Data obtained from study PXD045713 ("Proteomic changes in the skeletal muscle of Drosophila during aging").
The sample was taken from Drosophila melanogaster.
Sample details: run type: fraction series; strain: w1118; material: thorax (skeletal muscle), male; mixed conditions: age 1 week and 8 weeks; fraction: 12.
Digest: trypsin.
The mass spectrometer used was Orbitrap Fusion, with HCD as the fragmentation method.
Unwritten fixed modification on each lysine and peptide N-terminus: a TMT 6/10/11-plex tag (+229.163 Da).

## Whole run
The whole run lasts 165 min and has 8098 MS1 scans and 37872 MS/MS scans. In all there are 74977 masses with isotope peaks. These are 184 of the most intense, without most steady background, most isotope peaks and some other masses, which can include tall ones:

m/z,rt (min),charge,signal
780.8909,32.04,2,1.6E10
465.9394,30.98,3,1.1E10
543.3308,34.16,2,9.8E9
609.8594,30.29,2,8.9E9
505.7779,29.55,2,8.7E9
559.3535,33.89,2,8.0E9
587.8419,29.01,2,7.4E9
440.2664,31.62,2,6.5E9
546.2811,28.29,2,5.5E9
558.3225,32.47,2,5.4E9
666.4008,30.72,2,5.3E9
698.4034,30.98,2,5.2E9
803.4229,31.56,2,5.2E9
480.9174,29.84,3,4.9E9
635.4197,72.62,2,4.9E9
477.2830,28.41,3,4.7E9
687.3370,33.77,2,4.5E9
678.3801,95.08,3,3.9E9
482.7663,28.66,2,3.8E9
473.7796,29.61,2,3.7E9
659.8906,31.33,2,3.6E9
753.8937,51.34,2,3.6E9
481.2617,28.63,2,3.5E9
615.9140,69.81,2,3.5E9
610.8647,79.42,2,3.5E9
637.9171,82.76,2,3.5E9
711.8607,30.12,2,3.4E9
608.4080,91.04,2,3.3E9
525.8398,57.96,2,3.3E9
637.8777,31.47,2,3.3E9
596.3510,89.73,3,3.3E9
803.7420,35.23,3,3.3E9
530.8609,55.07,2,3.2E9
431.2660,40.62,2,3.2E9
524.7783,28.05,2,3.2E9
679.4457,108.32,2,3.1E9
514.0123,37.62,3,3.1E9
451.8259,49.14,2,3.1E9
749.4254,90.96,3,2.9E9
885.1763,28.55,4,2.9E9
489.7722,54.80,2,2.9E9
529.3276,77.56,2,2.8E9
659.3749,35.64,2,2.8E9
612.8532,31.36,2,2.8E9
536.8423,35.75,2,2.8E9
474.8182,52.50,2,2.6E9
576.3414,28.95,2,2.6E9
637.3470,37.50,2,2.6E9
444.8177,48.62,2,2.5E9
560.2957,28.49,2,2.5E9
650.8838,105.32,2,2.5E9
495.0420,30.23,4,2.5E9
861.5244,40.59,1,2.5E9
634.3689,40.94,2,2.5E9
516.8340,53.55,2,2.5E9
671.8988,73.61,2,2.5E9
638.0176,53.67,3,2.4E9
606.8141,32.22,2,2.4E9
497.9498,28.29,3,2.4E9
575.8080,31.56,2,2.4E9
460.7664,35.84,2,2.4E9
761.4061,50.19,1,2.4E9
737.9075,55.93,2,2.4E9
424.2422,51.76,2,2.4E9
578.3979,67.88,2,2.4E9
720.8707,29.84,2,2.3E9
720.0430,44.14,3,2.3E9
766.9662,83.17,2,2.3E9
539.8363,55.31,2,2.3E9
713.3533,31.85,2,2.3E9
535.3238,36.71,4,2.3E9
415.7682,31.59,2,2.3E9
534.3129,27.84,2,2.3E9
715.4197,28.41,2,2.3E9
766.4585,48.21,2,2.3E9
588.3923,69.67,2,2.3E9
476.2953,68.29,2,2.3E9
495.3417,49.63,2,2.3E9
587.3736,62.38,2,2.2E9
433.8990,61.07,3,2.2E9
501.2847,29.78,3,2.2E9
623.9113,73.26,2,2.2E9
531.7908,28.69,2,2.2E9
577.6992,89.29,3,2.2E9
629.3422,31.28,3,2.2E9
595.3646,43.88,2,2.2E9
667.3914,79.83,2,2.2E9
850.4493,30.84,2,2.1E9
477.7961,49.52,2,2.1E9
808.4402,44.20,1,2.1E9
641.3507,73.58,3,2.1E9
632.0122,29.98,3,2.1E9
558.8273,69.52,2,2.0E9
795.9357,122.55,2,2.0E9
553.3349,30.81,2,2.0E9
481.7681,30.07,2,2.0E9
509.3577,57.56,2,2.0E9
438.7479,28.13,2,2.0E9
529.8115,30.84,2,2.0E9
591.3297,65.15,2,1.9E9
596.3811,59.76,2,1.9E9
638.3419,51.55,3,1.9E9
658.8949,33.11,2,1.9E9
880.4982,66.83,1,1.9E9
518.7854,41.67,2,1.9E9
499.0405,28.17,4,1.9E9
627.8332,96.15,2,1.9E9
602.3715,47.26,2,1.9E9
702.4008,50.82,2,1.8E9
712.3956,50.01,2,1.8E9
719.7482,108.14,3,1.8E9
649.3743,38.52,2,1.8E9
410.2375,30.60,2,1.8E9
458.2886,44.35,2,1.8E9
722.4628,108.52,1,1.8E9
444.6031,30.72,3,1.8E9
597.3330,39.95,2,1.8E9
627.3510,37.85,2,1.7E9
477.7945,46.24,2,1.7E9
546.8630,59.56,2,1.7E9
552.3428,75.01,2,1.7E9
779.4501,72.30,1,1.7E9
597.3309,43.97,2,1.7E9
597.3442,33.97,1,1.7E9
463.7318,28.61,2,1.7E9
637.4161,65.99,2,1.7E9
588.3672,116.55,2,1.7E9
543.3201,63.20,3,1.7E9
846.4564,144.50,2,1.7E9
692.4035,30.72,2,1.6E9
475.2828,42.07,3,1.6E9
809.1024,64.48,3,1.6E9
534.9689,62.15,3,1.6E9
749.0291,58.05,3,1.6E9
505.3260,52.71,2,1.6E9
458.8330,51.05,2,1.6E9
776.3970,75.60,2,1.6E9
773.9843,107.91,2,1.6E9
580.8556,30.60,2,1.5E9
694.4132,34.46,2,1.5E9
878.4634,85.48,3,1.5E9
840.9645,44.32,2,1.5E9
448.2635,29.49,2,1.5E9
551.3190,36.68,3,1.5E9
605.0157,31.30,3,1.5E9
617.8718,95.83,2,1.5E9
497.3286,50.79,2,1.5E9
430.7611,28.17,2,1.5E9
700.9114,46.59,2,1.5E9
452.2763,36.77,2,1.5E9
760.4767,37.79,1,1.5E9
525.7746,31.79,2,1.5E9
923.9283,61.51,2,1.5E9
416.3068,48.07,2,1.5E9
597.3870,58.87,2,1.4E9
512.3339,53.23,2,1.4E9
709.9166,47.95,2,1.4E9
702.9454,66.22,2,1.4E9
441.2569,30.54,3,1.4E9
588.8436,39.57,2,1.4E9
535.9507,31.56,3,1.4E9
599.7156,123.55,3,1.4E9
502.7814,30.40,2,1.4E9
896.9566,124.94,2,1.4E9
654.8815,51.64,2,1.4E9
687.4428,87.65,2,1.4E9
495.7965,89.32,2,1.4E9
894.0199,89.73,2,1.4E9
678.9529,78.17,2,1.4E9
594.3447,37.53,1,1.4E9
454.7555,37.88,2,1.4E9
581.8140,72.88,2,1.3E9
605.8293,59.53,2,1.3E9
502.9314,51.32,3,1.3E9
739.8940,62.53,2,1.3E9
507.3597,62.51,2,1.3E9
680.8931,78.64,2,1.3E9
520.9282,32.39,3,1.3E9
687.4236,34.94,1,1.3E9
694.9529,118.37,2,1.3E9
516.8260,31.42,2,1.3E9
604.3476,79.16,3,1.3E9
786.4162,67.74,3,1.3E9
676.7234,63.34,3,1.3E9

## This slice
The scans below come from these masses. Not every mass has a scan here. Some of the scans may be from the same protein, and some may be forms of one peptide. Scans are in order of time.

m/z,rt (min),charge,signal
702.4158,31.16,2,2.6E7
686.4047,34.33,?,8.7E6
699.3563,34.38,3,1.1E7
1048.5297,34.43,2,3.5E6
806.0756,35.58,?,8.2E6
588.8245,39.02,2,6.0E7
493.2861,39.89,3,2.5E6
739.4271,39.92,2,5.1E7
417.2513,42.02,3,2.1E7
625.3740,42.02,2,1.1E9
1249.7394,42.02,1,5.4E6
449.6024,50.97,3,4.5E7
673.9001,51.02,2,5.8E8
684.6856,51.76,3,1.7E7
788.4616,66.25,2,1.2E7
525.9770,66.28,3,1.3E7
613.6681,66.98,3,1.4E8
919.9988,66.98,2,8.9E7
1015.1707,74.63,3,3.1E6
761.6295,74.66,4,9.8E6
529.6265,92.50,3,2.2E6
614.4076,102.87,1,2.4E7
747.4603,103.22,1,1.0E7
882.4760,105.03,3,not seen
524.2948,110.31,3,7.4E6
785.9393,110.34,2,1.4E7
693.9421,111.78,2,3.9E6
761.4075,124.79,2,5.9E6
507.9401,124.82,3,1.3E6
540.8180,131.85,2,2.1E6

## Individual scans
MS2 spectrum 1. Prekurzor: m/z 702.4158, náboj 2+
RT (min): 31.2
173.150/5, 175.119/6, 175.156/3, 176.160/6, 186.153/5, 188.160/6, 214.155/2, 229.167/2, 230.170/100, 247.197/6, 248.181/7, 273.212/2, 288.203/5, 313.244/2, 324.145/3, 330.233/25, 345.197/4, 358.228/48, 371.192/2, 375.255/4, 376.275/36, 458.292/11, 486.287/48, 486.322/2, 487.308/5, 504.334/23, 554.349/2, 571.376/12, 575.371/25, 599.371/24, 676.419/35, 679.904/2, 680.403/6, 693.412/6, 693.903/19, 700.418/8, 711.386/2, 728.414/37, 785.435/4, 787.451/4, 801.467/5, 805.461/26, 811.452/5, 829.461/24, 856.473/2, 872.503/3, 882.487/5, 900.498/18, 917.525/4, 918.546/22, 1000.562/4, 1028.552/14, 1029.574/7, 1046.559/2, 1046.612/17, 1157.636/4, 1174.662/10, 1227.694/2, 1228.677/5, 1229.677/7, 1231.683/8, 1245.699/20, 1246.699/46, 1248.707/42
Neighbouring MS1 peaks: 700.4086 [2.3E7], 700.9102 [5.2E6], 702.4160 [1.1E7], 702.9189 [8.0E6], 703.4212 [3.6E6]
Assignments:
y1 +K 376.28
y2 +Q 504.33
y3 +A 575.37
y4 +T 676.42
y5 +E 805.46
y6 +L 918.55
y7 +Q 1046.61
b1 +Q 358.23
b2 +Q 486.29
b3 +L 599.37
b4 +E 728.41
b5 +T 829.46
b6 +A 900.50
b7 +Q 1028.55
y2-H2O 486.32
y2-NH3 487.31
y5-H2O 787.45
y7-NH3 1029.57
b4-NH3 711.39
b5-H2O 811.45
b6-H2O 882.49
a1 330.23
a2 458.29
a3 571.38
a4 700.42
a5 801.47
a6 872.50
a7 1000.56
precursor-H2O++ 693.41
precursor-NH3++ 693.90
internal-QLE 371.19
tag ion 230.17
Peptide: QQLETAQK
Certainty: 0.99
Source protein: GM01152p (Dmel\CG3040, Q9W3T9)

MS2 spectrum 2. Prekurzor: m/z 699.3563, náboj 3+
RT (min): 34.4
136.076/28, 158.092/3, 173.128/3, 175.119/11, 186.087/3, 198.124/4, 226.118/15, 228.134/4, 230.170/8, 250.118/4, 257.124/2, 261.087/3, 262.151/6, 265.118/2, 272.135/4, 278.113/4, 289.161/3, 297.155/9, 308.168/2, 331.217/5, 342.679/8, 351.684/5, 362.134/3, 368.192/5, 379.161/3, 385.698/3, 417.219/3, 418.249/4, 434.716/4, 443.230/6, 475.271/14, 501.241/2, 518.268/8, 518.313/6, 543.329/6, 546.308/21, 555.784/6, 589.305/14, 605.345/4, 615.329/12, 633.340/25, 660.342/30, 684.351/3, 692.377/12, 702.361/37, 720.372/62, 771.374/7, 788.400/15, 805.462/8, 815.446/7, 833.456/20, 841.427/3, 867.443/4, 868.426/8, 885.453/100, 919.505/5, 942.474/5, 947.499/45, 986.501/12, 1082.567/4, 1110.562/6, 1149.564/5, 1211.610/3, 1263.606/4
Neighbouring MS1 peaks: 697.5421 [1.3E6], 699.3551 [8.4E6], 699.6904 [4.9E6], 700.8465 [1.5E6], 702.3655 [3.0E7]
Assignments:
y1 +R 175.12
y2 +N 289.16
y3 +Q 417.22
y4 +T 518.27
y5 +A 589.31
y6 +A 660.34
y7 +Q 788.40
y8 +P 885.45
y8++ 443.23
y9 +T 986.50
y10 +Y 1149.56
y11 +N 1263.61
b1 +T 331.22
b2 +S 418.25
b3 +G 475.27
b4 +A 546.31
b5 +S 633.34
b6 +S 720.37
b7 +I 833.46
b8 +N 947.50
b9 +Y 1110.56
b10 +T 1211.61
y1-NH3 158.09
y2-NH3 272.14
y4-NH3 501.24
y7-NH3 771.37
y7-H2O++ 385.70
y8-H2O 867.44
y8-NH3 868.43
y8-NH3++ 434.72
b5-H2O 615.33
b6-H2O 702.36
b7-H2O 815.45
a4 518.31
a5 605.35
a6 692.38
a7 805.46
a8 919.51
a9 1082.57
internal-PQ-CO 198.12
internal-PQ 226.12
internal-IN 228.13
internal-NY-CO 250.12
internal-YT 265.12
internal-NY 278.11
internal-PQA 297.16
internal-PQAA 368.19
internal-NYT 379.16
imm(Y) 136.08
tag ion 230.17
Peptide: TSGASSINYTPQAATQNR
Certainty: 0.99
Source protein: Protein mesh (mesh, Q0KHY3)

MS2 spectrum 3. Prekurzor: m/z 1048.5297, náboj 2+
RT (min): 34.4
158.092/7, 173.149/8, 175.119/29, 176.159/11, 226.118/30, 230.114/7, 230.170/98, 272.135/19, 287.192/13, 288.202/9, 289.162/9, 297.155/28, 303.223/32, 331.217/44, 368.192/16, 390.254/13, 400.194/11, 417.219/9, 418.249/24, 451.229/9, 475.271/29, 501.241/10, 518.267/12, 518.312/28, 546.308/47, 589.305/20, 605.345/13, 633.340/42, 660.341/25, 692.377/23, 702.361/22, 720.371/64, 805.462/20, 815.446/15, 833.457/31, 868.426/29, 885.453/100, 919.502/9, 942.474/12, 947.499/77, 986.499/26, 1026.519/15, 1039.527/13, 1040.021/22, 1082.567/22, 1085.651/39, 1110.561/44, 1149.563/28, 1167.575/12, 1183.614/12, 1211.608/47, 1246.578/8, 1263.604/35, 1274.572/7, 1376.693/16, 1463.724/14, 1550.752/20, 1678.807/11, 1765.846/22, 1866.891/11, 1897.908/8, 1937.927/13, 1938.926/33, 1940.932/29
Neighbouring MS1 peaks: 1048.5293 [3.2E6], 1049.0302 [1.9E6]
The same neutral mass as scan 2, at another charge and at about the same time. The peaks in common include scan 2's y3, y4, y5, y6, y8, y9, y10 and y11.
Assignments:
y1 +R 175.12
y2 +N 289.16
y3 +Q 417.22
y4 +T 518.27
y5 +A 589.31
y6 +A 660.34
y8 +PQ 885.45
y9 +T 986.50
y10 +Y 1149.56
y11 +N 1263.60
y12 +I 1376.69
y13 +S 1463.72
y14 +S 1550.75
y16 +GA 1678.81
y17 +S 1765.85
b1 +T 331.22
b2 +S 418.25
b3 +G 475.27
b4 +A 546.31
b5 +S 633.34
b6 +S 720.37
b7 +I 833.46
b8 +N 947.50
b9 +Y 1110.56
b10 +T 1211.61
y1-NH3 158.09
y2-NH3 272.14
y3-NH3 400.19
y4-NH3 501.24
y8-NH3 868.43
y11-NH3 1246.58
b6-H2O 702.36
b7-H2O 815.45
a1 303.22
a2 390.25
a4 518.31
a5 605.35
a6 692.38
a7 805.46
a8 919.50
a9 1082.57
a10 1183.61
precursor-H2O++ 1039.53
precursor-NH3++ 1040.02
internal-PQ 226.12
internal-TQ 230.11
internal-PQA 297.16
internal-PQAA 368.19
tag ion 230.17
Peptide: TSGASSINYTPQAATQNR
Certainty: 0.99
Source protein: Protein mesh (mesh, Q0KHY3)

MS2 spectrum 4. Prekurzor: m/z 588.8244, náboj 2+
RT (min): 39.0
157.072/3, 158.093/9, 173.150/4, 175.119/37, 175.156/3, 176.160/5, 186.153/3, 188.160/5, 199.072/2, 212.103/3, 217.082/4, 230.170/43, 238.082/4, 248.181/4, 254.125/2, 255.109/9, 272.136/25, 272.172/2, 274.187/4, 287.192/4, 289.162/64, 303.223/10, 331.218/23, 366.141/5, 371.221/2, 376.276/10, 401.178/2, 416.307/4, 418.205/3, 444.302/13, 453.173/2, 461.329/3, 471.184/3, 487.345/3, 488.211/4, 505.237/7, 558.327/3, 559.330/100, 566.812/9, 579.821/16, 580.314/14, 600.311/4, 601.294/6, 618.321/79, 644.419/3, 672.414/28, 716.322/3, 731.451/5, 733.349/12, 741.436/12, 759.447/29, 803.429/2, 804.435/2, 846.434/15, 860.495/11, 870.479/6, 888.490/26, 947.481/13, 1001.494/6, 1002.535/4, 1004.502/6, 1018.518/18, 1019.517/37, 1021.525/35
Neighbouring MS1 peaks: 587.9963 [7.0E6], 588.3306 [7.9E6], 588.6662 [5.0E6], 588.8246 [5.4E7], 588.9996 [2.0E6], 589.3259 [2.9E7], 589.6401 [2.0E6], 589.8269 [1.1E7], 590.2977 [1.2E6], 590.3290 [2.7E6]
Assignments:
y1 +R 175.12
y2 +N 289.16
y3 +E 418.21
y4 +S 505.24
y5 +L 618.32
y6 +D 733.35
y7 +L 846.43
b1 +T 331.22
b2 +L 444.30
b3 +D 559.33
b4 +L 672.41
b5 +S 759.45
b6 +E 888.49
b7 +N 1002.54
y1-NH3 158.09
y2-NH3 272.14
y3-NH3 401.18
y4-NH3 488.21
y5-H2O 600.31
y5-NH3 601.29
y6-NH3 716.32
b5-H2O 741.44
b6-H2O 870.48
a1 303.22
a2 416.31
a4 644.42
a5 731.45
a6 860.50
precursor-H2O++ 579.82
precursor-NH3++ 580.31
internal-SE-H2O 199.07
internal-SE 217.08
tag ion 230.17
Peptide: TLDLSENR
Certainty: 0.99
Source protein: GM01152p (Dmel\CG3040, Q9W3T9)

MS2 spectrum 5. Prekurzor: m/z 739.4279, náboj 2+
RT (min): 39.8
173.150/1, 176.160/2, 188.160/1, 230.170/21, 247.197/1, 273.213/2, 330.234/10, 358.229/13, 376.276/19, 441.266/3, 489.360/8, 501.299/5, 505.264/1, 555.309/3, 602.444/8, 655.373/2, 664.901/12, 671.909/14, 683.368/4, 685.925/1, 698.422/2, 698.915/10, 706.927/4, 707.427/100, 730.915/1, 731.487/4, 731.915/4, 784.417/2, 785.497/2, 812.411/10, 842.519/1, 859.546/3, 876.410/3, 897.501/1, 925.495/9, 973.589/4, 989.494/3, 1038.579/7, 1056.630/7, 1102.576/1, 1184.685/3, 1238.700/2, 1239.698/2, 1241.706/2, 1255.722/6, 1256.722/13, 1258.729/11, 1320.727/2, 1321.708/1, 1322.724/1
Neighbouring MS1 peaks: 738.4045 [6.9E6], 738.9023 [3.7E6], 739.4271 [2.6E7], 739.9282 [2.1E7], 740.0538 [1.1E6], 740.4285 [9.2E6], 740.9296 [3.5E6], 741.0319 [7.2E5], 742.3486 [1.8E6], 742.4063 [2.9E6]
Assignments:
y1 +K 376.28
y2 +I 489.36
y3 +L 602.44
y4 +E 731.49
y5 +Q 859.55
y6 +N 973.59
b1 +Q 358.23
b2 +M[+15.9949] 505.26
b5 +NQE 876.41
b6 +L 989.49
b7 +I 1102.58
y5-NH3 842.52
y7-CH4SO 1056.63
b2-CH4SO 441.27
b3-CH4SO 555.31
b4-CH4SO 683.37
b5-CH4SO 812.41
b6-CH4SO 925.50
b7-CH4SO 1038.58
a1 330.23
precursor-CH4SO++ 707.43
precursor-NH3++ 730.92
tag ion 230.17
Peptide: QM[+15.9949]NQELIK
Certainty: 0.99
Source protein: D.melanogaster coding region cloned by GAL4 enhancer trap line (Chchd3, Q24269)

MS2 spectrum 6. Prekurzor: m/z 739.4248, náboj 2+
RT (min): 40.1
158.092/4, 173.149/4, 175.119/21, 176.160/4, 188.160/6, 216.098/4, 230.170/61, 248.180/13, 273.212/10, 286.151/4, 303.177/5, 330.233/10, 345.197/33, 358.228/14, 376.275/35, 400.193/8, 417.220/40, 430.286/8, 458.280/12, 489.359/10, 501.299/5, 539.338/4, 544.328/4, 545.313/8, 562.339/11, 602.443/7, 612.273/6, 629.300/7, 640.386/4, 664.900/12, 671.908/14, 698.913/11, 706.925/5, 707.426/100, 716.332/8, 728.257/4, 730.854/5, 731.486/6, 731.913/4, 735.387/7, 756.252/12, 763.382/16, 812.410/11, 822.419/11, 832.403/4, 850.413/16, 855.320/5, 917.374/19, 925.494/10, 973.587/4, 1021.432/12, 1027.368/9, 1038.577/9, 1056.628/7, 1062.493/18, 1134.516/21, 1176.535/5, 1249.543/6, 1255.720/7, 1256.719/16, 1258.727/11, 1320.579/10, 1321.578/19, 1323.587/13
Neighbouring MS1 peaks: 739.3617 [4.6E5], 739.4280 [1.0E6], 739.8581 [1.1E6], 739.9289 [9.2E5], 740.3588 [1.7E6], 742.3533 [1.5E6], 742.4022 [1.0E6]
Same precursor as scan 5 and at about the same time. Recurring here: that scan's b1, y1, y2, y3, y4 and y6.
Assignments:
y1 +K 376.28
y2 +I 489.36
y3 +L 602.44
y4 +E 731.49
y6 +NQ 973.59
b1 +Q 358.23
y7-CH4SO 1056.63
b5-CH4SO 812.41
b6-CH4SO 925.49
b7-CH4SO 1038.58
a1 330.23
precursor-CH4SO++ 707.43
tag ion 230.17
Peptide: QM[+15.9949]NQELIK
Certainty: 0.90
Source protein: D.melanogaster coding region cloned by GAL4 enhancer trap line (Chchd3, Q24269)

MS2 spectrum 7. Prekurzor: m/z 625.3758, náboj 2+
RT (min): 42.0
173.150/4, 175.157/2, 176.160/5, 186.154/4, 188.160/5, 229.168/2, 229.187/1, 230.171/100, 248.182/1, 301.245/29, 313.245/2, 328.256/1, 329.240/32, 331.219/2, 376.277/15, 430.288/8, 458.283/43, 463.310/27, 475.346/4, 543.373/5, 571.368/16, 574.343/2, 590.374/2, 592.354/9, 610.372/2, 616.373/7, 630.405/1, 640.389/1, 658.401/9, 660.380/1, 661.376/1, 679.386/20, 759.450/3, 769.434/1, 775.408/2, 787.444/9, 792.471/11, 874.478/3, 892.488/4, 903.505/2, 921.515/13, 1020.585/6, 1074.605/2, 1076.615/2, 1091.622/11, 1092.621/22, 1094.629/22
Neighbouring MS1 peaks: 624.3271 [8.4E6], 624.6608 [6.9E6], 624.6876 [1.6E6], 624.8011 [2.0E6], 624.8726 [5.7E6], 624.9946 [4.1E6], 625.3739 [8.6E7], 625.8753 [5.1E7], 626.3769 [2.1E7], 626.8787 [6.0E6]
Assignments:
y1 +K 376.28
y2 +S 463.31
y3 +E 592.35
y4 +S 679.39
y5 +L 792.47
y6 +E 921.52
b1 +V 329.24
b2 +E 458.28
b3 +L 571.37
b4 +S 658.40
b5 +E 787.44
b6 +S 874.48
y3-H2O 574.34
y4-H2O 661.38
y6-H2O 903.51
b4-H2O 640.39
b5-H2O 769.43
a1 301.25
a2 430.29
a3 543.37
a4 630.41
a5 759.45
precursor-H2O++ 616.37
tag ion 230.17
Peptide: VELSESK
Certainty: 0.99
Source protein: Isoform A of Tropomyosin-1, isoforms 9A/A/B (Tm1, P06754-2) (or a close relative)

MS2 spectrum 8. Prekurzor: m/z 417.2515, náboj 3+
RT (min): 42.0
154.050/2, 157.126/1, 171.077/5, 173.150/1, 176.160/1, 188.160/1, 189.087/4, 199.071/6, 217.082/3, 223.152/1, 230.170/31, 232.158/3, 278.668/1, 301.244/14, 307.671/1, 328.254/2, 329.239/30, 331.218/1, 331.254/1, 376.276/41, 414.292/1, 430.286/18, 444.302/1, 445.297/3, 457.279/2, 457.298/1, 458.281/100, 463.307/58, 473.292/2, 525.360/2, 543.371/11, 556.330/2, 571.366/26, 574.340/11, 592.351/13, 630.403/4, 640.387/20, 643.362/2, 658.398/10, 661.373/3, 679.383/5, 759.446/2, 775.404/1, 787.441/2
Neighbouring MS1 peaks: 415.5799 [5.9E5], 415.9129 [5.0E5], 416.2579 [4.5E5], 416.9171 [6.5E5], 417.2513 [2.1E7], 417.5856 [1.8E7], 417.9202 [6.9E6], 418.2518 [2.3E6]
The same neutral mass as scan 7, in a different charge state and at about the same time. Recurring here: scan 7's b2, b3, b4, b5, y1, y2, y3 and y4.
Assignments:
y1 +K 376.28
y2 +S 463.31
y2++ 232.16
y3 +E 592.35
y4 +S 679.38
b1 +V 329.24
b2 +E 458.28
b3 +L 571.37
b4 +S 658.40
b5 +E 787.44
y2-H2O 445.30
y2-H2O++ 223.15
y3-H2O 574.34
y4-H2O 661.37
b4-H2O 640.39
a1 301.24
a2 430.29
a3 543.37
a4 630.40
a5 759.45
internal-SE-CO 189.09
internal-SE-H2O 199.07
internal-SE 217.08
tag ion 230.17
Peptide: VELSESK
Certainty: 0.99
Source protein: Isoform A of Tropomyosin-1, isoforms 9A/A/B (Tm1, P06754-2) (or a close relative)

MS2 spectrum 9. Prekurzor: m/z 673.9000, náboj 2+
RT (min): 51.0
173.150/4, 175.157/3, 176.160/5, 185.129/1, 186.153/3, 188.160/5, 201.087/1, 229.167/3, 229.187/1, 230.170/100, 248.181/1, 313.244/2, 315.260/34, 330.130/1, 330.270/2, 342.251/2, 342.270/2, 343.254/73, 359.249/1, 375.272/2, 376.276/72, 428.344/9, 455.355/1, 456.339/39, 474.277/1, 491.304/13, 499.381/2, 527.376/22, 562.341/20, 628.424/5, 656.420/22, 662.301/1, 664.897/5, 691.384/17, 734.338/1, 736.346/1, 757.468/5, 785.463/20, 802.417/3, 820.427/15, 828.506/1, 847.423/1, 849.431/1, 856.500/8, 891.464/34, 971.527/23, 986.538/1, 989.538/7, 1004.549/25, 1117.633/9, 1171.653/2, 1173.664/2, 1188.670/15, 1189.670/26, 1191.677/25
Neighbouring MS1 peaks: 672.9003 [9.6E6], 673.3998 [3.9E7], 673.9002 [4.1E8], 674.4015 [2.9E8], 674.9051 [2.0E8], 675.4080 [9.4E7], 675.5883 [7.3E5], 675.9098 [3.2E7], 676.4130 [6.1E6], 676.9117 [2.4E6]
Assignments:
y1 +K 376.28
y2 +D 491.30
y3 +A 562.34
y4 +E 691.38
y5 +E 820.43
y6 +A 891.46
y7 +I 1004.55
b1 +L 343.25
b2 +I 456.34
b3 +A 527.38
b4 +E 656.42
b5 +E 785.46
b6 +A 856.50
b7 +D 971.53
y1-NH3 359.25
y2-NH3 474.28
y5-H2O 802.42
y7-H2O 986.54
a1 315.26
a2 428.34
a3 499.38
a4 628.42
a5 757.47
a6 828.51
precursor-H2O++ 664.90
internal-IA 185.13
internal-AE 201.09
internal-AEE 330.13
tag ion 230.17
Peptide: LIAEEADK
Certainty: 0.99
Source protein: Isoform A of Tropomyosin-1, isoforms 9A/A/B (Tm1, P06754-2) (or a close relative)

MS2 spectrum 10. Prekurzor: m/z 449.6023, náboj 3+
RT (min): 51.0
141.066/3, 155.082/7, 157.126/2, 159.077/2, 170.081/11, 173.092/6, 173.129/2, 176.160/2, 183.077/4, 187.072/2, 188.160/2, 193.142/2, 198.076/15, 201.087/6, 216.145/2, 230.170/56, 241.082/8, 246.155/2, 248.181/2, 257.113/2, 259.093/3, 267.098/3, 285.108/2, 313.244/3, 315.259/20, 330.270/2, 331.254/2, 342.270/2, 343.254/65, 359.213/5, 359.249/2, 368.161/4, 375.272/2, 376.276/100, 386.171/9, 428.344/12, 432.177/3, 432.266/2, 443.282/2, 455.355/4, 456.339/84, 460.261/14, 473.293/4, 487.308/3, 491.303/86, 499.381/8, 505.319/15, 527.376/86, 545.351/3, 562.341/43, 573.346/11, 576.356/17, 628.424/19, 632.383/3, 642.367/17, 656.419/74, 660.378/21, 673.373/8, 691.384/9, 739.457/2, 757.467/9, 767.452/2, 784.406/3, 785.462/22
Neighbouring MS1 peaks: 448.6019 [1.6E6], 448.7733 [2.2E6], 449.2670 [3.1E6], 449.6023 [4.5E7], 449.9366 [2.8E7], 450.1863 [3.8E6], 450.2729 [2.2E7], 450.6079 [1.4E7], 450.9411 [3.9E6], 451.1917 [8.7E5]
Same neutral mass as scan 9, at another charge and at about the same time. Shared peaks include scan 9's b2, b3, b4, b5, y1, y2, y3 and y4.
Assignments:
y1 +K 376.28
y2 +D 491.30
y2++ 246.16
y3 +A 562.34
y4 +E 691.38
b1 +L 343.25
b2 +I 456.34
b3 +A 527.38
b4 +E 656.42
b5 +E 785.46
y1-NH3 359.25
y2-H2O 473.29
y4-H2O 673.37
b5-H2O 767.45
a1 315.26
a2 428.34
a3 499.38
a4 628.42
a5 757.47
internal-AD-CO 159.08
internal-AE-CO 173.09
internal-AE-H2O 183.08
internal-AD 187.07
internal-AE 201.09
internal-EE-H2O 241.08
internal-EE 259.09
tag ion 230.17
Peptide: LIAEEADK
Certainty: 0.99
Source protein: Isoform A of Tropomyosin-1, isoforms 9A/A/B (Tm1, P06754-2) (or a close relative)

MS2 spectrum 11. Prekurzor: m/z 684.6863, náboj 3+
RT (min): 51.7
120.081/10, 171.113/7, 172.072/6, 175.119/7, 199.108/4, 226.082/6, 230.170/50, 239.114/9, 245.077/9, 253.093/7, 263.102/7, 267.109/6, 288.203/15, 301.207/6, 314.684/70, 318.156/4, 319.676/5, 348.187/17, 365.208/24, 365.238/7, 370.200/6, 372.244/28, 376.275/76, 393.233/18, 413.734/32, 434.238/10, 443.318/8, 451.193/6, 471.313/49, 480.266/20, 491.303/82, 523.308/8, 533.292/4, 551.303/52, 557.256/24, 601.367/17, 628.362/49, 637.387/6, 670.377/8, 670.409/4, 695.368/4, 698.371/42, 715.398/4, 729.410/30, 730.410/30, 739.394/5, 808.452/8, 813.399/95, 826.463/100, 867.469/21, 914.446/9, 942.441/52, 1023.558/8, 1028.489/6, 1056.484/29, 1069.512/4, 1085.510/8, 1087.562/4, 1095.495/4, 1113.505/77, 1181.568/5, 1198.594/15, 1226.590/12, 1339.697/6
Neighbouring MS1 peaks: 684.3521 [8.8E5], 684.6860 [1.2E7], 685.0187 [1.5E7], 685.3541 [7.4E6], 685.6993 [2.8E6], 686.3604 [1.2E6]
Assignments:
y1 +K 376.28
y2 +D 491.30
y3 +H 628.36
y3++ 314.68
y4 +T 729.41
y4++ 365.21
y5 +P 826.46
y5++ 413.73
b1 +Y 393.23
b2 +S 480.27
b3 +A 551.30
b4 +F 698.37
b5 +D 813.40
b6 +E 942.44
b7 +N 1056.48
b8 +G 1113.51
b9 +L 1226.59
y5-H2O 808.45
b3-H2O 533.29
b8-H2O 1095.50
a1 365.24
a3 523.31
a4 670.38
a6 914.45
a7 1028.49
a8 1085.51
a9 1198.59
internal-GL 171.11
internal-NG 172.07
internal-PT 199.11
internal-TH 239.11
internal-DE 245.08
internal-HD 253.09
internal-FD 263.10
internal-PTHD 451.19
imm(F) 120.08
tag ion 230.17
Peptide: YSAFDENGLPTHDK
Certainty: 0.99
Source protein: Cysteine--tRNA ligase, cytoplasmic (CysRS, Q7KN90)

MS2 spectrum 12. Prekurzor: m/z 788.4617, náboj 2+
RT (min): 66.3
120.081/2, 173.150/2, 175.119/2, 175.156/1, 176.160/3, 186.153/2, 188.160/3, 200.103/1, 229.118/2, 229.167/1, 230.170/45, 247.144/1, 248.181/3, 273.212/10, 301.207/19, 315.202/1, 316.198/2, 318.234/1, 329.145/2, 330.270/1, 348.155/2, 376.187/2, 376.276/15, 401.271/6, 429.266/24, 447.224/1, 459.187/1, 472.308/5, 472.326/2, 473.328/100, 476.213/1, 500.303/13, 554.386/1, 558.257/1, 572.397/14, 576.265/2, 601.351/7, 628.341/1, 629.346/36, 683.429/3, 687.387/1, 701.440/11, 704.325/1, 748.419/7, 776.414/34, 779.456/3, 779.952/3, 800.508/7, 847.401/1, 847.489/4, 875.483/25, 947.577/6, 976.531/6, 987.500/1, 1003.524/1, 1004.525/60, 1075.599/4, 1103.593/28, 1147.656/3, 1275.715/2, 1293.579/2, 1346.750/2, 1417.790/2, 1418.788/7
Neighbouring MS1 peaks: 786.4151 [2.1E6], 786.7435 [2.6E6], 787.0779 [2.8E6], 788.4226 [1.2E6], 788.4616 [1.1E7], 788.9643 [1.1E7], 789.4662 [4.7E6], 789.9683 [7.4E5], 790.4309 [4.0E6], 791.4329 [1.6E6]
Assignments:
y1 +K 376.28
y2 +P 473.33
y3 +V 572.40
y4 +E 701.44
y5 +V 800.51
y6 +F 947.58
y8 +AE 1147.66
y9 +Q 1275.72
b1 +A 301.21
b2 +Q 429.27
b3 +A 500.30
b4 +E 629.35
b5 +F 776.41
b6 +V 875.48
b7 +E 1004.53
b8 +V 1103.59
y3-H2O 554.39
y4-H2O 683.43
b7-NH3 987.50
a1 273.21
a2 401.27
a3 472.31
a4 601.35
a5 748.42
a6 847.49
a7 976.53
a8 1075.60
precursor-H2O++ 779.46
precursor-NH3++ 779.95
internal-QA 200.10
internal-VE 229.12
internal-FV 247.14
internal-QAE 329.15
internal-AEF 348.16
internal-EFV 376.19
internal-AEFV 447.22
internal-QAEF 476.21
imm(F) 120.08
tag ion 230.17
Peptide: AQAEFVEVPK
Certainty: 0.99
Source protein: Protein mesh (mesh, Q0KHY3)

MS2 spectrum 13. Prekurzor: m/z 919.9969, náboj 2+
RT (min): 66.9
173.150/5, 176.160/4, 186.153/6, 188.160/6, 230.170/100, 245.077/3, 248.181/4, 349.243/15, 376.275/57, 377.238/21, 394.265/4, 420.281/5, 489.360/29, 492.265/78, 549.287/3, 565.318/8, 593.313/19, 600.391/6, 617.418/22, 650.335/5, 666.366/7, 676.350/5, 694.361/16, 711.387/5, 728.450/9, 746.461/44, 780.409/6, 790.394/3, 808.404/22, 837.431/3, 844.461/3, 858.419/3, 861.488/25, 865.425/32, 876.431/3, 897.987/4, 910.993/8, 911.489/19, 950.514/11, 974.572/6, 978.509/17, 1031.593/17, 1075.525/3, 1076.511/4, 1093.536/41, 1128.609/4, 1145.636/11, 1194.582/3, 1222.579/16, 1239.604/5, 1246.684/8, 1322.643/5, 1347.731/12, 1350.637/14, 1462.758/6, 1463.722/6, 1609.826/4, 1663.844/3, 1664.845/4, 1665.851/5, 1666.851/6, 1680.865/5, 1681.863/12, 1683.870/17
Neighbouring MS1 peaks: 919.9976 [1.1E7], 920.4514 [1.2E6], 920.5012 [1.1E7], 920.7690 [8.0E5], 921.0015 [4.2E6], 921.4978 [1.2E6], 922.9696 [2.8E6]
Assignments:
y1 +K 376.28
y2 +L 489.36
y3 +Q 617.42
y4 +E 746.46
y5 +D 861.49
y6 +I 974.57
y7 +G 1031.59
y8 +N 1145.64
y9 +T 1246.68
y10 +T 1347.73
y11 +D 1462.76
b1 +F 377.24
b2 +D 492.27
b3 +T 593.31
b4 +T 694.36
b5 +N 808.40
b6 +G 865.43
b7 +I 978.51
b8 +D 1093.54
b9 +E 1222.58
b10 +Q 1350.64
b11 +L 1463.72
y3-NH3 600.39
y4-H2O 728.45
y5-NH3 844.46
y8-NH3 1128.61
b4-H2O 676.35
b5-H2O 790.39
b8-H2O 1075.53
b8-NH3 1076.51
a1 349.24
a3 565.32
a4 666.37
a5 780.41
a6 837.43
a7 950.51
a9 1194.58
a10 1322.64
precursor-H2O++ 910.99
precursor-NH3++ 911.49
internal-DE 245.08
tag ion 230.17
Peptide: FDTTNGIDEQLK
Certainty: 0.99
Source protein: Phosphatidylinositol-binding clathrin assembly protein LAP (lap, Q9VI75)

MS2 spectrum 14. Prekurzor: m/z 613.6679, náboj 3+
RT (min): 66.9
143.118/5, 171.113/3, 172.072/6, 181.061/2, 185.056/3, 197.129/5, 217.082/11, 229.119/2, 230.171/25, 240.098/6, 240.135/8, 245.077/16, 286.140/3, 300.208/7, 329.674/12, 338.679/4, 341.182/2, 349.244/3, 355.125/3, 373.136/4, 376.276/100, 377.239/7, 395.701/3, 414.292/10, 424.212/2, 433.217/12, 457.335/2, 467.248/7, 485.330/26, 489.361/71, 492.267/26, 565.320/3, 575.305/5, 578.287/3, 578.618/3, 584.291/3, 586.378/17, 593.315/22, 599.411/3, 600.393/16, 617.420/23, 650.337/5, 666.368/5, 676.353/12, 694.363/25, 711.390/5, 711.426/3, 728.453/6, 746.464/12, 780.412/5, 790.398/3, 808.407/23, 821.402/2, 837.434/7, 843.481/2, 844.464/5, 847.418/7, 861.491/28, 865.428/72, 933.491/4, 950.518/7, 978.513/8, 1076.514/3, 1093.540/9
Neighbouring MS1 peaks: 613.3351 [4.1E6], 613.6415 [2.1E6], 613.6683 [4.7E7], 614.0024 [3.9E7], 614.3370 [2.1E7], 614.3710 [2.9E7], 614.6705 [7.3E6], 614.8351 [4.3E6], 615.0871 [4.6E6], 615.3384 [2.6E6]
The same neutral mass as scan 13, in a different charge state and at about the same time. The peaks in common include that scan's b6, b7, b8, y1, y2, y3, y4 and y5.
Assignments:
y1 +K 376.28
y2 +L 489.36
y3 +Q 617.42
y4 +E 746.46
y5 +D 861.49
b1 +F 377.24
b2 +D 492.27
b3 +T 593.32
b4 +T 694.36
b5 +N 808.41
b6 +G 865.43
b7 +I 978.51
b8 +D 1093.54
y3-H2O 599.41
y3-NH3 600.39
y4-H2O 728.45
y5-H2O 843.48
y5-NH3 844.46
b3-H2O 575.31
b4-H2O 676.35
b5-H2O 790.40
b6-H2O 847.42
b8-NH3 1076.51
a1 349.24
a3 565.32
a4 666.37
a5 780.41
a6 837.43
a7 950.52
internal-GI-CO 143.12
internal-GI 171.11
internal-NG 172.07
internal-DT 217.08
internal-ID 229.12
internal-DE 245.08
internal-GID 286.14
internal-DEQ-H2O 355.13
internal-DEQ 373.14
tag ion 230.17
Peptide: FDTTNGIDEQLK
Certainty: 0.99
Source protein: Phosphatidylinositol-binding clathrin assembly protein LAP (lap, Q9VI75)

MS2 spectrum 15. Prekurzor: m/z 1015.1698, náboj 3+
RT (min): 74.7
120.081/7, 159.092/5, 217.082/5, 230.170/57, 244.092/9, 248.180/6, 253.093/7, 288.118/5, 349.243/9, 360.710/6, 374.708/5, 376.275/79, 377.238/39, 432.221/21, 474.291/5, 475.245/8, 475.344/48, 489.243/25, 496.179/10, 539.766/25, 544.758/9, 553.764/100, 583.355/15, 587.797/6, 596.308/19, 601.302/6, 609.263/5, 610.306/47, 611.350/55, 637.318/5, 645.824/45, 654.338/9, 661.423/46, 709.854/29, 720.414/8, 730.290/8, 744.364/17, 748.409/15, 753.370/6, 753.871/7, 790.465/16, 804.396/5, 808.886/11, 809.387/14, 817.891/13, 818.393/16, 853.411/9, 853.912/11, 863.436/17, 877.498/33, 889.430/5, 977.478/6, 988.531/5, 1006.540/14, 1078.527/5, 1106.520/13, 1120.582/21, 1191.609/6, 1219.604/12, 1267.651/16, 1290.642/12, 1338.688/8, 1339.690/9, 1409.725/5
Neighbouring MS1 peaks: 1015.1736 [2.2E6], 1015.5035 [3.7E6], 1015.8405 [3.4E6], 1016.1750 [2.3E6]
Assignments:
y1 +K 376.28
y2 +V 475.34
y3 +W 661.42
y4 +E 790.47
y5 +S 877.50
y6 +E 1006.54
y7 +N 1120.58
y8 +F 1267.65
y9 +A 1338.69
y10 +A 1409.73
b1 +F 377.24
b2 +P 474.29
b3 +H 611.35
b4 +H 748.41
b4++ 374.71
b5 +D 863.44
b5++ 432.22
b6 +N 977.48
b6++ 489.24
b7 +E 1106.52
b7++ 553.76
b8 +L 1219.60
b8++ 610.31
b9 +A 1290.64
b9++ 645.82
b10++ +Q 709.85
b11++ +S 753.37
b12++ +E 817.89
b13++ +A 853.41
y6-H2O 988.53
y12-H2O++ 804.40
b7-H2O++ 544.76
b8-H2O++ 601.30
b9-NH3++ 637.32
b11-H2O++ 744.36
b12-H2O++ 808.89
a1 349.24
a3 583.36
a4 720.41
a7 1078.53
a8 1191.61
internal-SE 217.08
internal-NE 244.09
internal-HD 253.09
internal-SEA 288.12
internal-HDNE 496.18
internal-PHHDNE 730.29
imm(F) 120.08
imm(W) 159.09
tag ion 230.17
b11++ isotope 753.87
b12-H2O++ isotope 809.39
b12++ isotope 818.39
b13++ isotope 853.91
y9 isotope 1339.69
Peptide: FPHHDNELAQSEAAFNESEWVK
Certainty: 0.99
Source protein: Cysteine--tRNA ligase, cytoplasmic (CysRS, Q7KN90)

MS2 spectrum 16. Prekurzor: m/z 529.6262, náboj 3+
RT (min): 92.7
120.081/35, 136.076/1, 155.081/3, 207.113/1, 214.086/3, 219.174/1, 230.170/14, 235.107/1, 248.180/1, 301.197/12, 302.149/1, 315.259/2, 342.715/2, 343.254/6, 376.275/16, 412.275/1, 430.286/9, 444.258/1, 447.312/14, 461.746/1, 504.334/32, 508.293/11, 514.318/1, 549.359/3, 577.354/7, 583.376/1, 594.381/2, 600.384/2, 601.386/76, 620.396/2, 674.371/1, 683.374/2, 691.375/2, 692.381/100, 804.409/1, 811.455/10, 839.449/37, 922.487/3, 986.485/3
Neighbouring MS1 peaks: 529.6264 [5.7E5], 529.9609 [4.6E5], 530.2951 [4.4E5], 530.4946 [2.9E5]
Assignments:
y1 +K 376.28
y2 +A 447.31
y3 +G 504.33
y4 +P 601.39
y4++ 301.20
b1 +L 343.25
b2 +S 430.29
b3 +F 577.35
b4 +D 692.38
b5 +F 839.45
b6 +M[+15.9949] 986.49
y4-H2O 583.38
b2-H2O 412.28
b4-H2O 674.37
b6-CH4SO 922.49
a1 315.26
a3 549.36
a5 811.46
precursor-CH4SO+++ 508.29
internal-PG 155.08
internal-SF-CO 207.11
internal-SF 235.11
imm(F) 120.08
tag ion 230.17
Peptide: LSFDFM[+15.9949]PGAK
Certainty: 0.99
Source protein: Protein mesh (mesh, Q0KHY3)

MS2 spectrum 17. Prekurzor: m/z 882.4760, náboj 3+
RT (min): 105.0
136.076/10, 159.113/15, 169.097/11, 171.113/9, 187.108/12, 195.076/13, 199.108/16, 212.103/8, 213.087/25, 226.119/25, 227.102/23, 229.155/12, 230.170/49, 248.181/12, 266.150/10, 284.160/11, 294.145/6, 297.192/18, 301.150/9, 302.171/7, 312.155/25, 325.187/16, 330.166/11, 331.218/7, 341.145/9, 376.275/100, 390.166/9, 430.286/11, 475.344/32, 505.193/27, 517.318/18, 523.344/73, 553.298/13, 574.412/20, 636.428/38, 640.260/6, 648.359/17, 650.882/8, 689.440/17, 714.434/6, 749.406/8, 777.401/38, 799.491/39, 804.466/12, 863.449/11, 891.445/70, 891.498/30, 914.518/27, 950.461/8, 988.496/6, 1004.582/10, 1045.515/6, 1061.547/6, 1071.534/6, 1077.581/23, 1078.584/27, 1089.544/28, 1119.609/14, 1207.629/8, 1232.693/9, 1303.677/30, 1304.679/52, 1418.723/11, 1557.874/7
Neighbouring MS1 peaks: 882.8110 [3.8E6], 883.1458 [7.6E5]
Assignments:
y1 +K 376.28
y2 +V 475.34
y3 +V 574.41
y4 +D 689.44
y5 +D 804.47
y6 +S 891.50
y7 +I 1004.58
y8 +D 1119.61
y9 +I 1232.69
b1 +T 331.22
b2 +V 430.29
b3 +S 517.32
b4 +M 648.36
b5 +E 777.40
b6 +N 891.45
b7 +P 988.50
b8 +T 1089.54
b8-H2O 1071.53
a5 749.41
a6 863.45
a8 1061.55
internal-PAG 226.12
internal-PAGV 325.19
internal-ENP 341.15
internal-PAGVID 553.30
tag ion 230.17
Peptide: TVSMENPTPAGVIDISDDVVK
Certainty: 0.99
Source protein: D.melanogaster coding region cloned by GAL4 enhancer trap line (Chchd3, Q24269)

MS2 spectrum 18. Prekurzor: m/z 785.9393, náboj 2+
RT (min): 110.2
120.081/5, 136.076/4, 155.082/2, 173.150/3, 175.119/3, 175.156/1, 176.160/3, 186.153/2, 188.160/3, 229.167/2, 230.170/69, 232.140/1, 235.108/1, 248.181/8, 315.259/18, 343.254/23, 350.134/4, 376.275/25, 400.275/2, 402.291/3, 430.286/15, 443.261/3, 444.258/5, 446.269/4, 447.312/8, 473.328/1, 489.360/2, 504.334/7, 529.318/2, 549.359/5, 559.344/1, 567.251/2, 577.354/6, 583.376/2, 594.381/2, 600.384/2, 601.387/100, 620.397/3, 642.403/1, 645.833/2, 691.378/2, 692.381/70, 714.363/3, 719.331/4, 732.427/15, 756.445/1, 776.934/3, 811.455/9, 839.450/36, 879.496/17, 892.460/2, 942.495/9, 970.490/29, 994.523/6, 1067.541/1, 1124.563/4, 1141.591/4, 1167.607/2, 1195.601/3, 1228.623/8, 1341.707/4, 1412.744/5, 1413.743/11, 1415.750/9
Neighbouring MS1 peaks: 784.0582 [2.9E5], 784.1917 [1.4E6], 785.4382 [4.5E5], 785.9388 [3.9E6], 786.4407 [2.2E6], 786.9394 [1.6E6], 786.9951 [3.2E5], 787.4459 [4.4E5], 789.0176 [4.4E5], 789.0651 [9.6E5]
Compared with scan 16, this peptide measures about 15.99 Da lighter. The peaks in common include scan 16's b2, b3, b4, b5, y1, y2, y3 and y4. Shifted by that mass: scan 16's b6 to 970.49.
Assignments:
y1 +K 376.28
y2 +A 447.31
y3 +G 504.33
y4 +P 601.39
y5 +M 732.43
y6 +F 879.50
y7 +D 994.52
y8 +F 1141.59
y9 +S 1228.62
b1 +L 343.25
b2 +S 430.29
b3 +F 577.35
b4 +D 692.38
b5 +F 839.45
b6 +M 970.49
b7 +P 1067.54
b8 +G 1124.56
b9 +A 1195.60
y4-H2O 583.38
b3-H2O 559.34
a1 315.26
a2 402.29
a3 549.36
a5 811.46
a6 942.50
a9 1167.61
precursor-H2O++ 776.93
internal-PG 155.08
internal-SF 235.11
internal-SFD 350.13
imm(F) 120.08
tag ion 230.17
Peptide: LSFDFMPGAK
Certainty: 0.99
Source protein: Protein mesh (mesh, Q0KHY3)

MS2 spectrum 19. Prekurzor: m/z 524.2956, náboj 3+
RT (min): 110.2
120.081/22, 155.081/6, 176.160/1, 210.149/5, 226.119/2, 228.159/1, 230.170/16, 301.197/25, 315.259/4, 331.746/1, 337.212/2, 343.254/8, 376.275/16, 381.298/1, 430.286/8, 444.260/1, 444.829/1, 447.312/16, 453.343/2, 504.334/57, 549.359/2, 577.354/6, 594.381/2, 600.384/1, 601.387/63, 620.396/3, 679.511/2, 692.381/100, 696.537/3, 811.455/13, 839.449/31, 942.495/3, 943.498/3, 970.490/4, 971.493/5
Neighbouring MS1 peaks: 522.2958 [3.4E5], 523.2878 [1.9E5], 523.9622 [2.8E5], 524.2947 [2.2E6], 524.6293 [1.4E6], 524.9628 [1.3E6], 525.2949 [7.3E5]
Same neutral mass as scan 18, at another charge and at about the same time. Recurring here: that scan's b3, b4, b5, b6, y1, y2, y3 and y4.
Assignments:
y1 +K 376.28
y2 +A 447.31
y3 +G 504.33
y4 +P 601.39
y4++ 301.20
b1 +L 343.25
b2 +S 430.29
b3 +F 577.35
b4 +D 692.38
b5 +F 839.45
b6 +M 970.49
a1 315.26
a3 549.36
a5 811.46
a6 942.50
internal-PG 155.08
internal-PGA 226.12
imm(F) 120.08
tag ion 230.17
a6 isotope 943.50
b6 isotope 971.49
Peptide: LSFDFMPGAK
Certainty: 0.99
Source protein: Protein mesh (mesh, Q0KHY3)

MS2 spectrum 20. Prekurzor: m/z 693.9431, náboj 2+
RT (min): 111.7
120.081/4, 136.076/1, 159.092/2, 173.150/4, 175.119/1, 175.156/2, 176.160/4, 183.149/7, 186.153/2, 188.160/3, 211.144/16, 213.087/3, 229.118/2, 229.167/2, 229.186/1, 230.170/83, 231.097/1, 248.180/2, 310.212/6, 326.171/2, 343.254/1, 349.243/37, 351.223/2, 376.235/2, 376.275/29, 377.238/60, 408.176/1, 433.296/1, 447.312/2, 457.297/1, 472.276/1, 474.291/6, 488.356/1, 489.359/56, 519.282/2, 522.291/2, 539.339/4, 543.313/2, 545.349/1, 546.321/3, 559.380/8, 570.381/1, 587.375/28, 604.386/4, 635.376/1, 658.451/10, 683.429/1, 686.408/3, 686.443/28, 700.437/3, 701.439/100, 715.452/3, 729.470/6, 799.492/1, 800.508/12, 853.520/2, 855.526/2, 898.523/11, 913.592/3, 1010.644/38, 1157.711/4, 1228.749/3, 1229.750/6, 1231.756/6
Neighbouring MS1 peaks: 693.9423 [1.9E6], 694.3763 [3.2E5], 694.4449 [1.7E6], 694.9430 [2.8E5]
Assignments:
y1 +K 376.28
y2 +I 489.36
y3 +D 604.39
y4 +P 701.44
y4++ 351.22
y5 +V 800.51
y6 +L 913.59
y6++ 457.30
y7 +P 1010.64
b1 +F 377.24
b2 +P 474.29
b3 +L 587.38
b4 +V 686.44
b6 +PD 898.52
y4-H2O 683.43
a1 349.24
a3 559.38
a4 658.45
internal-PL-CO 183.15
internal-PL 211.14
internal-PD 213.09
internal-DI 229.12
internal-PLV 310.21
internal-PDI 326.17
internal-PLVPD 522.29
internal-PLVPDI 635.38
imm(F) 120.08
tag ion 230.17
Peptide: FPLVPDIK
Certainty: 0.99
Source protein: RE46702p (Dmel\CG10660, Q9VTY0)

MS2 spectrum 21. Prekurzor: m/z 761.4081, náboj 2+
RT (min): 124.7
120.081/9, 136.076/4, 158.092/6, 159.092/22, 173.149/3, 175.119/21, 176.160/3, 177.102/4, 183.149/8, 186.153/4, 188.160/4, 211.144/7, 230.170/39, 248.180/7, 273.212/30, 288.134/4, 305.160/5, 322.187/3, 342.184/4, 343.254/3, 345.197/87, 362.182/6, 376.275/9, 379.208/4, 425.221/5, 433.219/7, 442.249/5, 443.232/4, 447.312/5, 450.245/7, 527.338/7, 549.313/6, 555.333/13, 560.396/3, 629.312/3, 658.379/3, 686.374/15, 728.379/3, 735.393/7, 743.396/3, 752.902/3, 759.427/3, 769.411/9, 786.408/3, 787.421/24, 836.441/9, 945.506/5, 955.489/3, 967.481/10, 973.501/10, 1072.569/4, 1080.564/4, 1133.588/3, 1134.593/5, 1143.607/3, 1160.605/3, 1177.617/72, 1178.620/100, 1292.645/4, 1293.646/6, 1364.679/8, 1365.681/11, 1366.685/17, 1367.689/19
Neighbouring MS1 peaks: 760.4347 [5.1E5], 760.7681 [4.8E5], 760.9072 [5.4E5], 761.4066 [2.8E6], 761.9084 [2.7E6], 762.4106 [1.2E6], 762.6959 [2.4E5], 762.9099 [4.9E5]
Assignments:
y1 +R 175.12
y2 +F 322.19
y3 +G 379.21
y4 +A 450.25
y5 +V 549.31
y6 +W 735.39
y7 +T 836.44
y8 +M 967.48
y9 +L 1080.56
y10 +P 1177.62
b1 +D 345.20
b2 +P 442.25
b3 +L 555.33
b4 +M 686.37
b5 +T 787.42
b6 +W 973.50
b7 +V 1072.57
b8 +A 1143.61
y1-NH3 158.09
y2-NH3 305.16
y3-NH3 362.18
y4-NH3 433.22
b5-H2O 769.41
b6-H2O 955.49
a3 527.34
a4 658.38
a5 759.43
a6 945.51
internal-PL-CO 183.15
internal-PL 211.14
internal-TW 288.13
internal-PLM 342.18
internal-PLMT 443.23
internal-PLMTW 629.31
internal-PLMTWV 728.38
imm(F) 120.08
imm(W) 159.09
tag ion 230.17
y10 isotope 1178.62
Peptide: DPLMTWVAGFR
Certainty: 0.99
Source protein: Aminopeptidase (CG5839, Q8MRN5)

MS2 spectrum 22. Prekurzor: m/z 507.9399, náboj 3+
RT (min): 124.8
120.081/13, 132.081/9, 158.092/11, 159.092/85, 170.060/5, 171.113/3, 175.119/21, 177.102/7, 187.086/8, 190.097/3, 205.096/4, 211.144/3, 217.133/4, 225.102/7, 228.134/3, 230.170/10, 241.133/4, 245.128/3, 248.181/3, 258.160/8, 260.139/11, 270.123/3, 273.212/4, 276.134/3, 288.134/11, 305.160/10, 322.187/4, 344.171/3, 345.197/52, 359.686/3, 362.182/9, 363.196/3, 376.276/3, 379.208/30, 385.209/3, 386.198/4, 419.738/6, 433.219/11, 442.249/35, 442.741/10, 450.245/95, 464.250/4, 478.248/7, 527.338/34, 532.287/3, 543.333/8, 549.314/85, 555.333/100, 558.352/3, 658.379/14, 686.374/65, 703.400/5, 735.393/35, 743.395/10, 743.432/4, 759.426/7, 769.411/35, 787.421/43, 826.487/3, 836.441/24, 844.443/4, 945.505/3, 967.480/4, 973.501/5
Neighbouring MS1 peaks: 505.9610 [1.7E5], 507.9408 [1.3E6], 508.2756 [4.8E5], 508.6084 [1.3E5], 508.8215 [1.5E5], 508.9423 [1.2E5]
The same neutral mass as scan 21, in a different charge state and at about the same time. Shared peaks include scan 21's y1, y2, y3, y4, y5, y6, y7 and y8.
Assignments:
y1 +R 175.12
y2 +F 322.19
y3 +G 379.21
y4 +A 450.25
y5 +V 549.31
y6 +W 735.39
y7 +T 836.44
y8 +M 967.48
b1 +D 345.20
b2 +P 442.25
b3 +L 555.33
b4 +M 686.37
b5 +T 787.42
b6 +W 973.50
y1-NH3 158.09
y2-NH3 305.16
y3-NH3 362.18
y4-NH3 433.22
y5-NH3 532.29
y6-NH3++ 359.69
b5-H2O 769.41
a3 527.34
a4 658.38
a5 759.43
a6 945.51
internal-VA 171.11
internal-GF-CO 177.10
internal-GF 205.10
internal-PL 211.14
internal-VAG 228.13
internal-TW-CO 260.14
internal-TW-H2O 270.12
internal-AGF 276.13
internal-TW 288.13
imm(F) 120.08
imm(W) 159.09
tag ion 230.17
Peptide: DPLMTWVAGFR
Certainty: 0.99
Source protein: Aminopeptidase (CG5839, Q8MRN5)

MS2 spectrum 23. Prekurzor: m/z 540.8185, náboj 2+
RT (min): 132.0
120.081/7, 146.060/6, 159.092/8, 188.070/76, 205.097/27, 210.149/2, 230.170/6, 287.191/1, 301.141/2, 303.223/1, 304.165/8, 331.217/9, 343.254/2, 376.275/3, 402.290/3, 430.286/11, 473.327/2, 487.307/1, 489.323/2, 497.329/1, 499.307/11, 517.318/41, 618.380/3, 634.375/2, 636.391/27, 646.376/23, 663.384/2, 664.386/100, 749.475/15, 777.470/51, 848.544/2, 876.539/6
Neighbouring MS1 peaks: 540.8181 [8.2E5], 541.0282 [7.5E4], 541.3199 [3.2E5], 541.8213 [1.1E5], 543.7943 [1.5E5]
Assignments:
y1 +W 205.10
y2 +V 304.17
b1 +T 331.22
b2 +V 430.29
b3 +S 517.32
b4 +F 664.39
b5 +I 777.47
b6 +V 876.54
b3-H2O 499.31
b4-H2O 646.38
a1 303.22
a2 402.29
a3 489.32
a4 636.39
a5 749.48
a6 848.54
imm(F) 120.08
imm(W) 159.09
tag ion 230.17
Peptide: TVSFIVW
Certainty: 0.95
Source protein: C-type lectin domain-containing protein (Dmel\CG43055, M9NE79)

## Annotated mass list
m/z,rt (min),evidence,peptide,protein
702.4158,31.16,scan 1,QQLETAQK,GM01152p (Q9W3T9)
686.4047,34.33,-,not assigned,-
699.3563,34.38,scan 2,TSGASSINYTPQAATQNR,mesh
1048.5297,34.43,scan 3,TSGASSINYTPQAATQNR,mesh
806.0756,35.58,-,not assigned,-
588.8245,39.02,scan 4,TLDLSENR,GM01152p (Q9W3T9)
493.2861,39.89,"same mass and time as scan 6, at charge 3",QM[+15.9949]NQELIK,Chchd3
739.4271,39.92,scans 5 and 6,QM[+15.9949]NQELIK,Chchd3
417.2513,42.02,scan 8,VELSESK,Tm1 (or a close relative)
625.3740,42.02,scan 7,VELSESK,Tm1 (or a close relative)
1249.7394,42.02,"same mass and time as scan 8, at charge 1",VELSESK,Tm1 (or a close relative)
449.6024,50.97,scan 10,LIAEEADK,Tm1 (or a close relative)
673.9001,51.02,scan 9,LIAEEADK,Tm1 (or a close relative)
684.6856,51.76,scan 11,YSAFDENGLPTHDK,CysRS
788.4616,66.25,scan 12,AQAEFVEVPK,mesh
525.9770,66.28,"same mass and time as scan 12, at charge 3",AQAEFVEVPK,mesh
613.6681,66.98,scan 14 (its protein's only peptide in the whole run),FDTTNGIDEQLK,lap (rests on one peptide)
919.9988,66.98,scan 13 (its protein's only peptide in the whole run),FDTTNGIDEQLK,lap (rests on one peptide)
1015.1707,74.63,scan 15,FPHHDNELAQSEAAFNESEWVK,CysRS
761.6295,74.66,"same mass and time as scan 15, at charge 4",FPHHDNELAQSEAAFNESEWVK,CysRS
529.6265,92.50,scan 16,LSFDFM[+15.9949]PGAK,mesh
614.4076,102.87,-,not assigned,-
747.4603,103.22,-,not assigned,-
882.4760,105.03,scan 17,TVSMENPTPAGVIDISDDVVK,Chchd3
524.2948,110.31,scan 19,LSFDFMPGAK,mesh
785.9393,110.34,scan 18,LSFDFMPGAK,mesh
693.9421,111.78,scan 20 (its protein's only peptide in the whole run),FPLVPDIK,RE46702p (Q9VTY0) (rests on one peptide)
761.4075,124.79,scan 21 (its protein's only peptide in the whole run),DPLMTWVAGFR,Aminopeptidase (Q8MRN5) (rests on one peptide)
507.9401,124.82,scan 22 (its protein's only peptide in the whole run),DPLMTWVAGFR,Aminopeptidase (Q8MRN5) (rests on one peptide)
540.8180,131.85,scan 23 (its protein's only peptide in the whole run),TVSFIVW,C-type lectin domain-containing protein (M9NE79) (rests on one peptide)

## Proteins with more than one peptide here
- Scans 1 and 4: 2 peptides of GM01152p (Dmel\CG3040, Q9W3T9). These scans cover residues 8-15 and 42-49 of its 238 residues.
- Scans 2, 3, 12, 16, 18 and 19: 3 peptides of Protein mesh (mesh, Q0KHY3). These scans cover residues 49-58, 1133-1142 and 1379-1396 of its 1454 residues.
- Scans 5, 6 and 17: 2 peptides of D.melanogaster coding region cloned by GAL4 enhancer trap line (Chchd3, Q24269). These scans cover residues 13-33 and 106-113 of its 223 residues.
- Scans 7, 8, 9 and 10: 2 peptides of Isoform A of Tropomyosin-1, isoforms 9A/A/B (Tm1, P06754-2). These scans cover residues 121-128 and 151-157 of its 252 residues. Each could also come from a close relative.
- Scans 11 and 15: 2 peptides of Cysteine--tRNA ligase, cytoplasmic (CysRS, Q7KN90). These scans cover residues 363-384 and 694-707 of its 741 residues.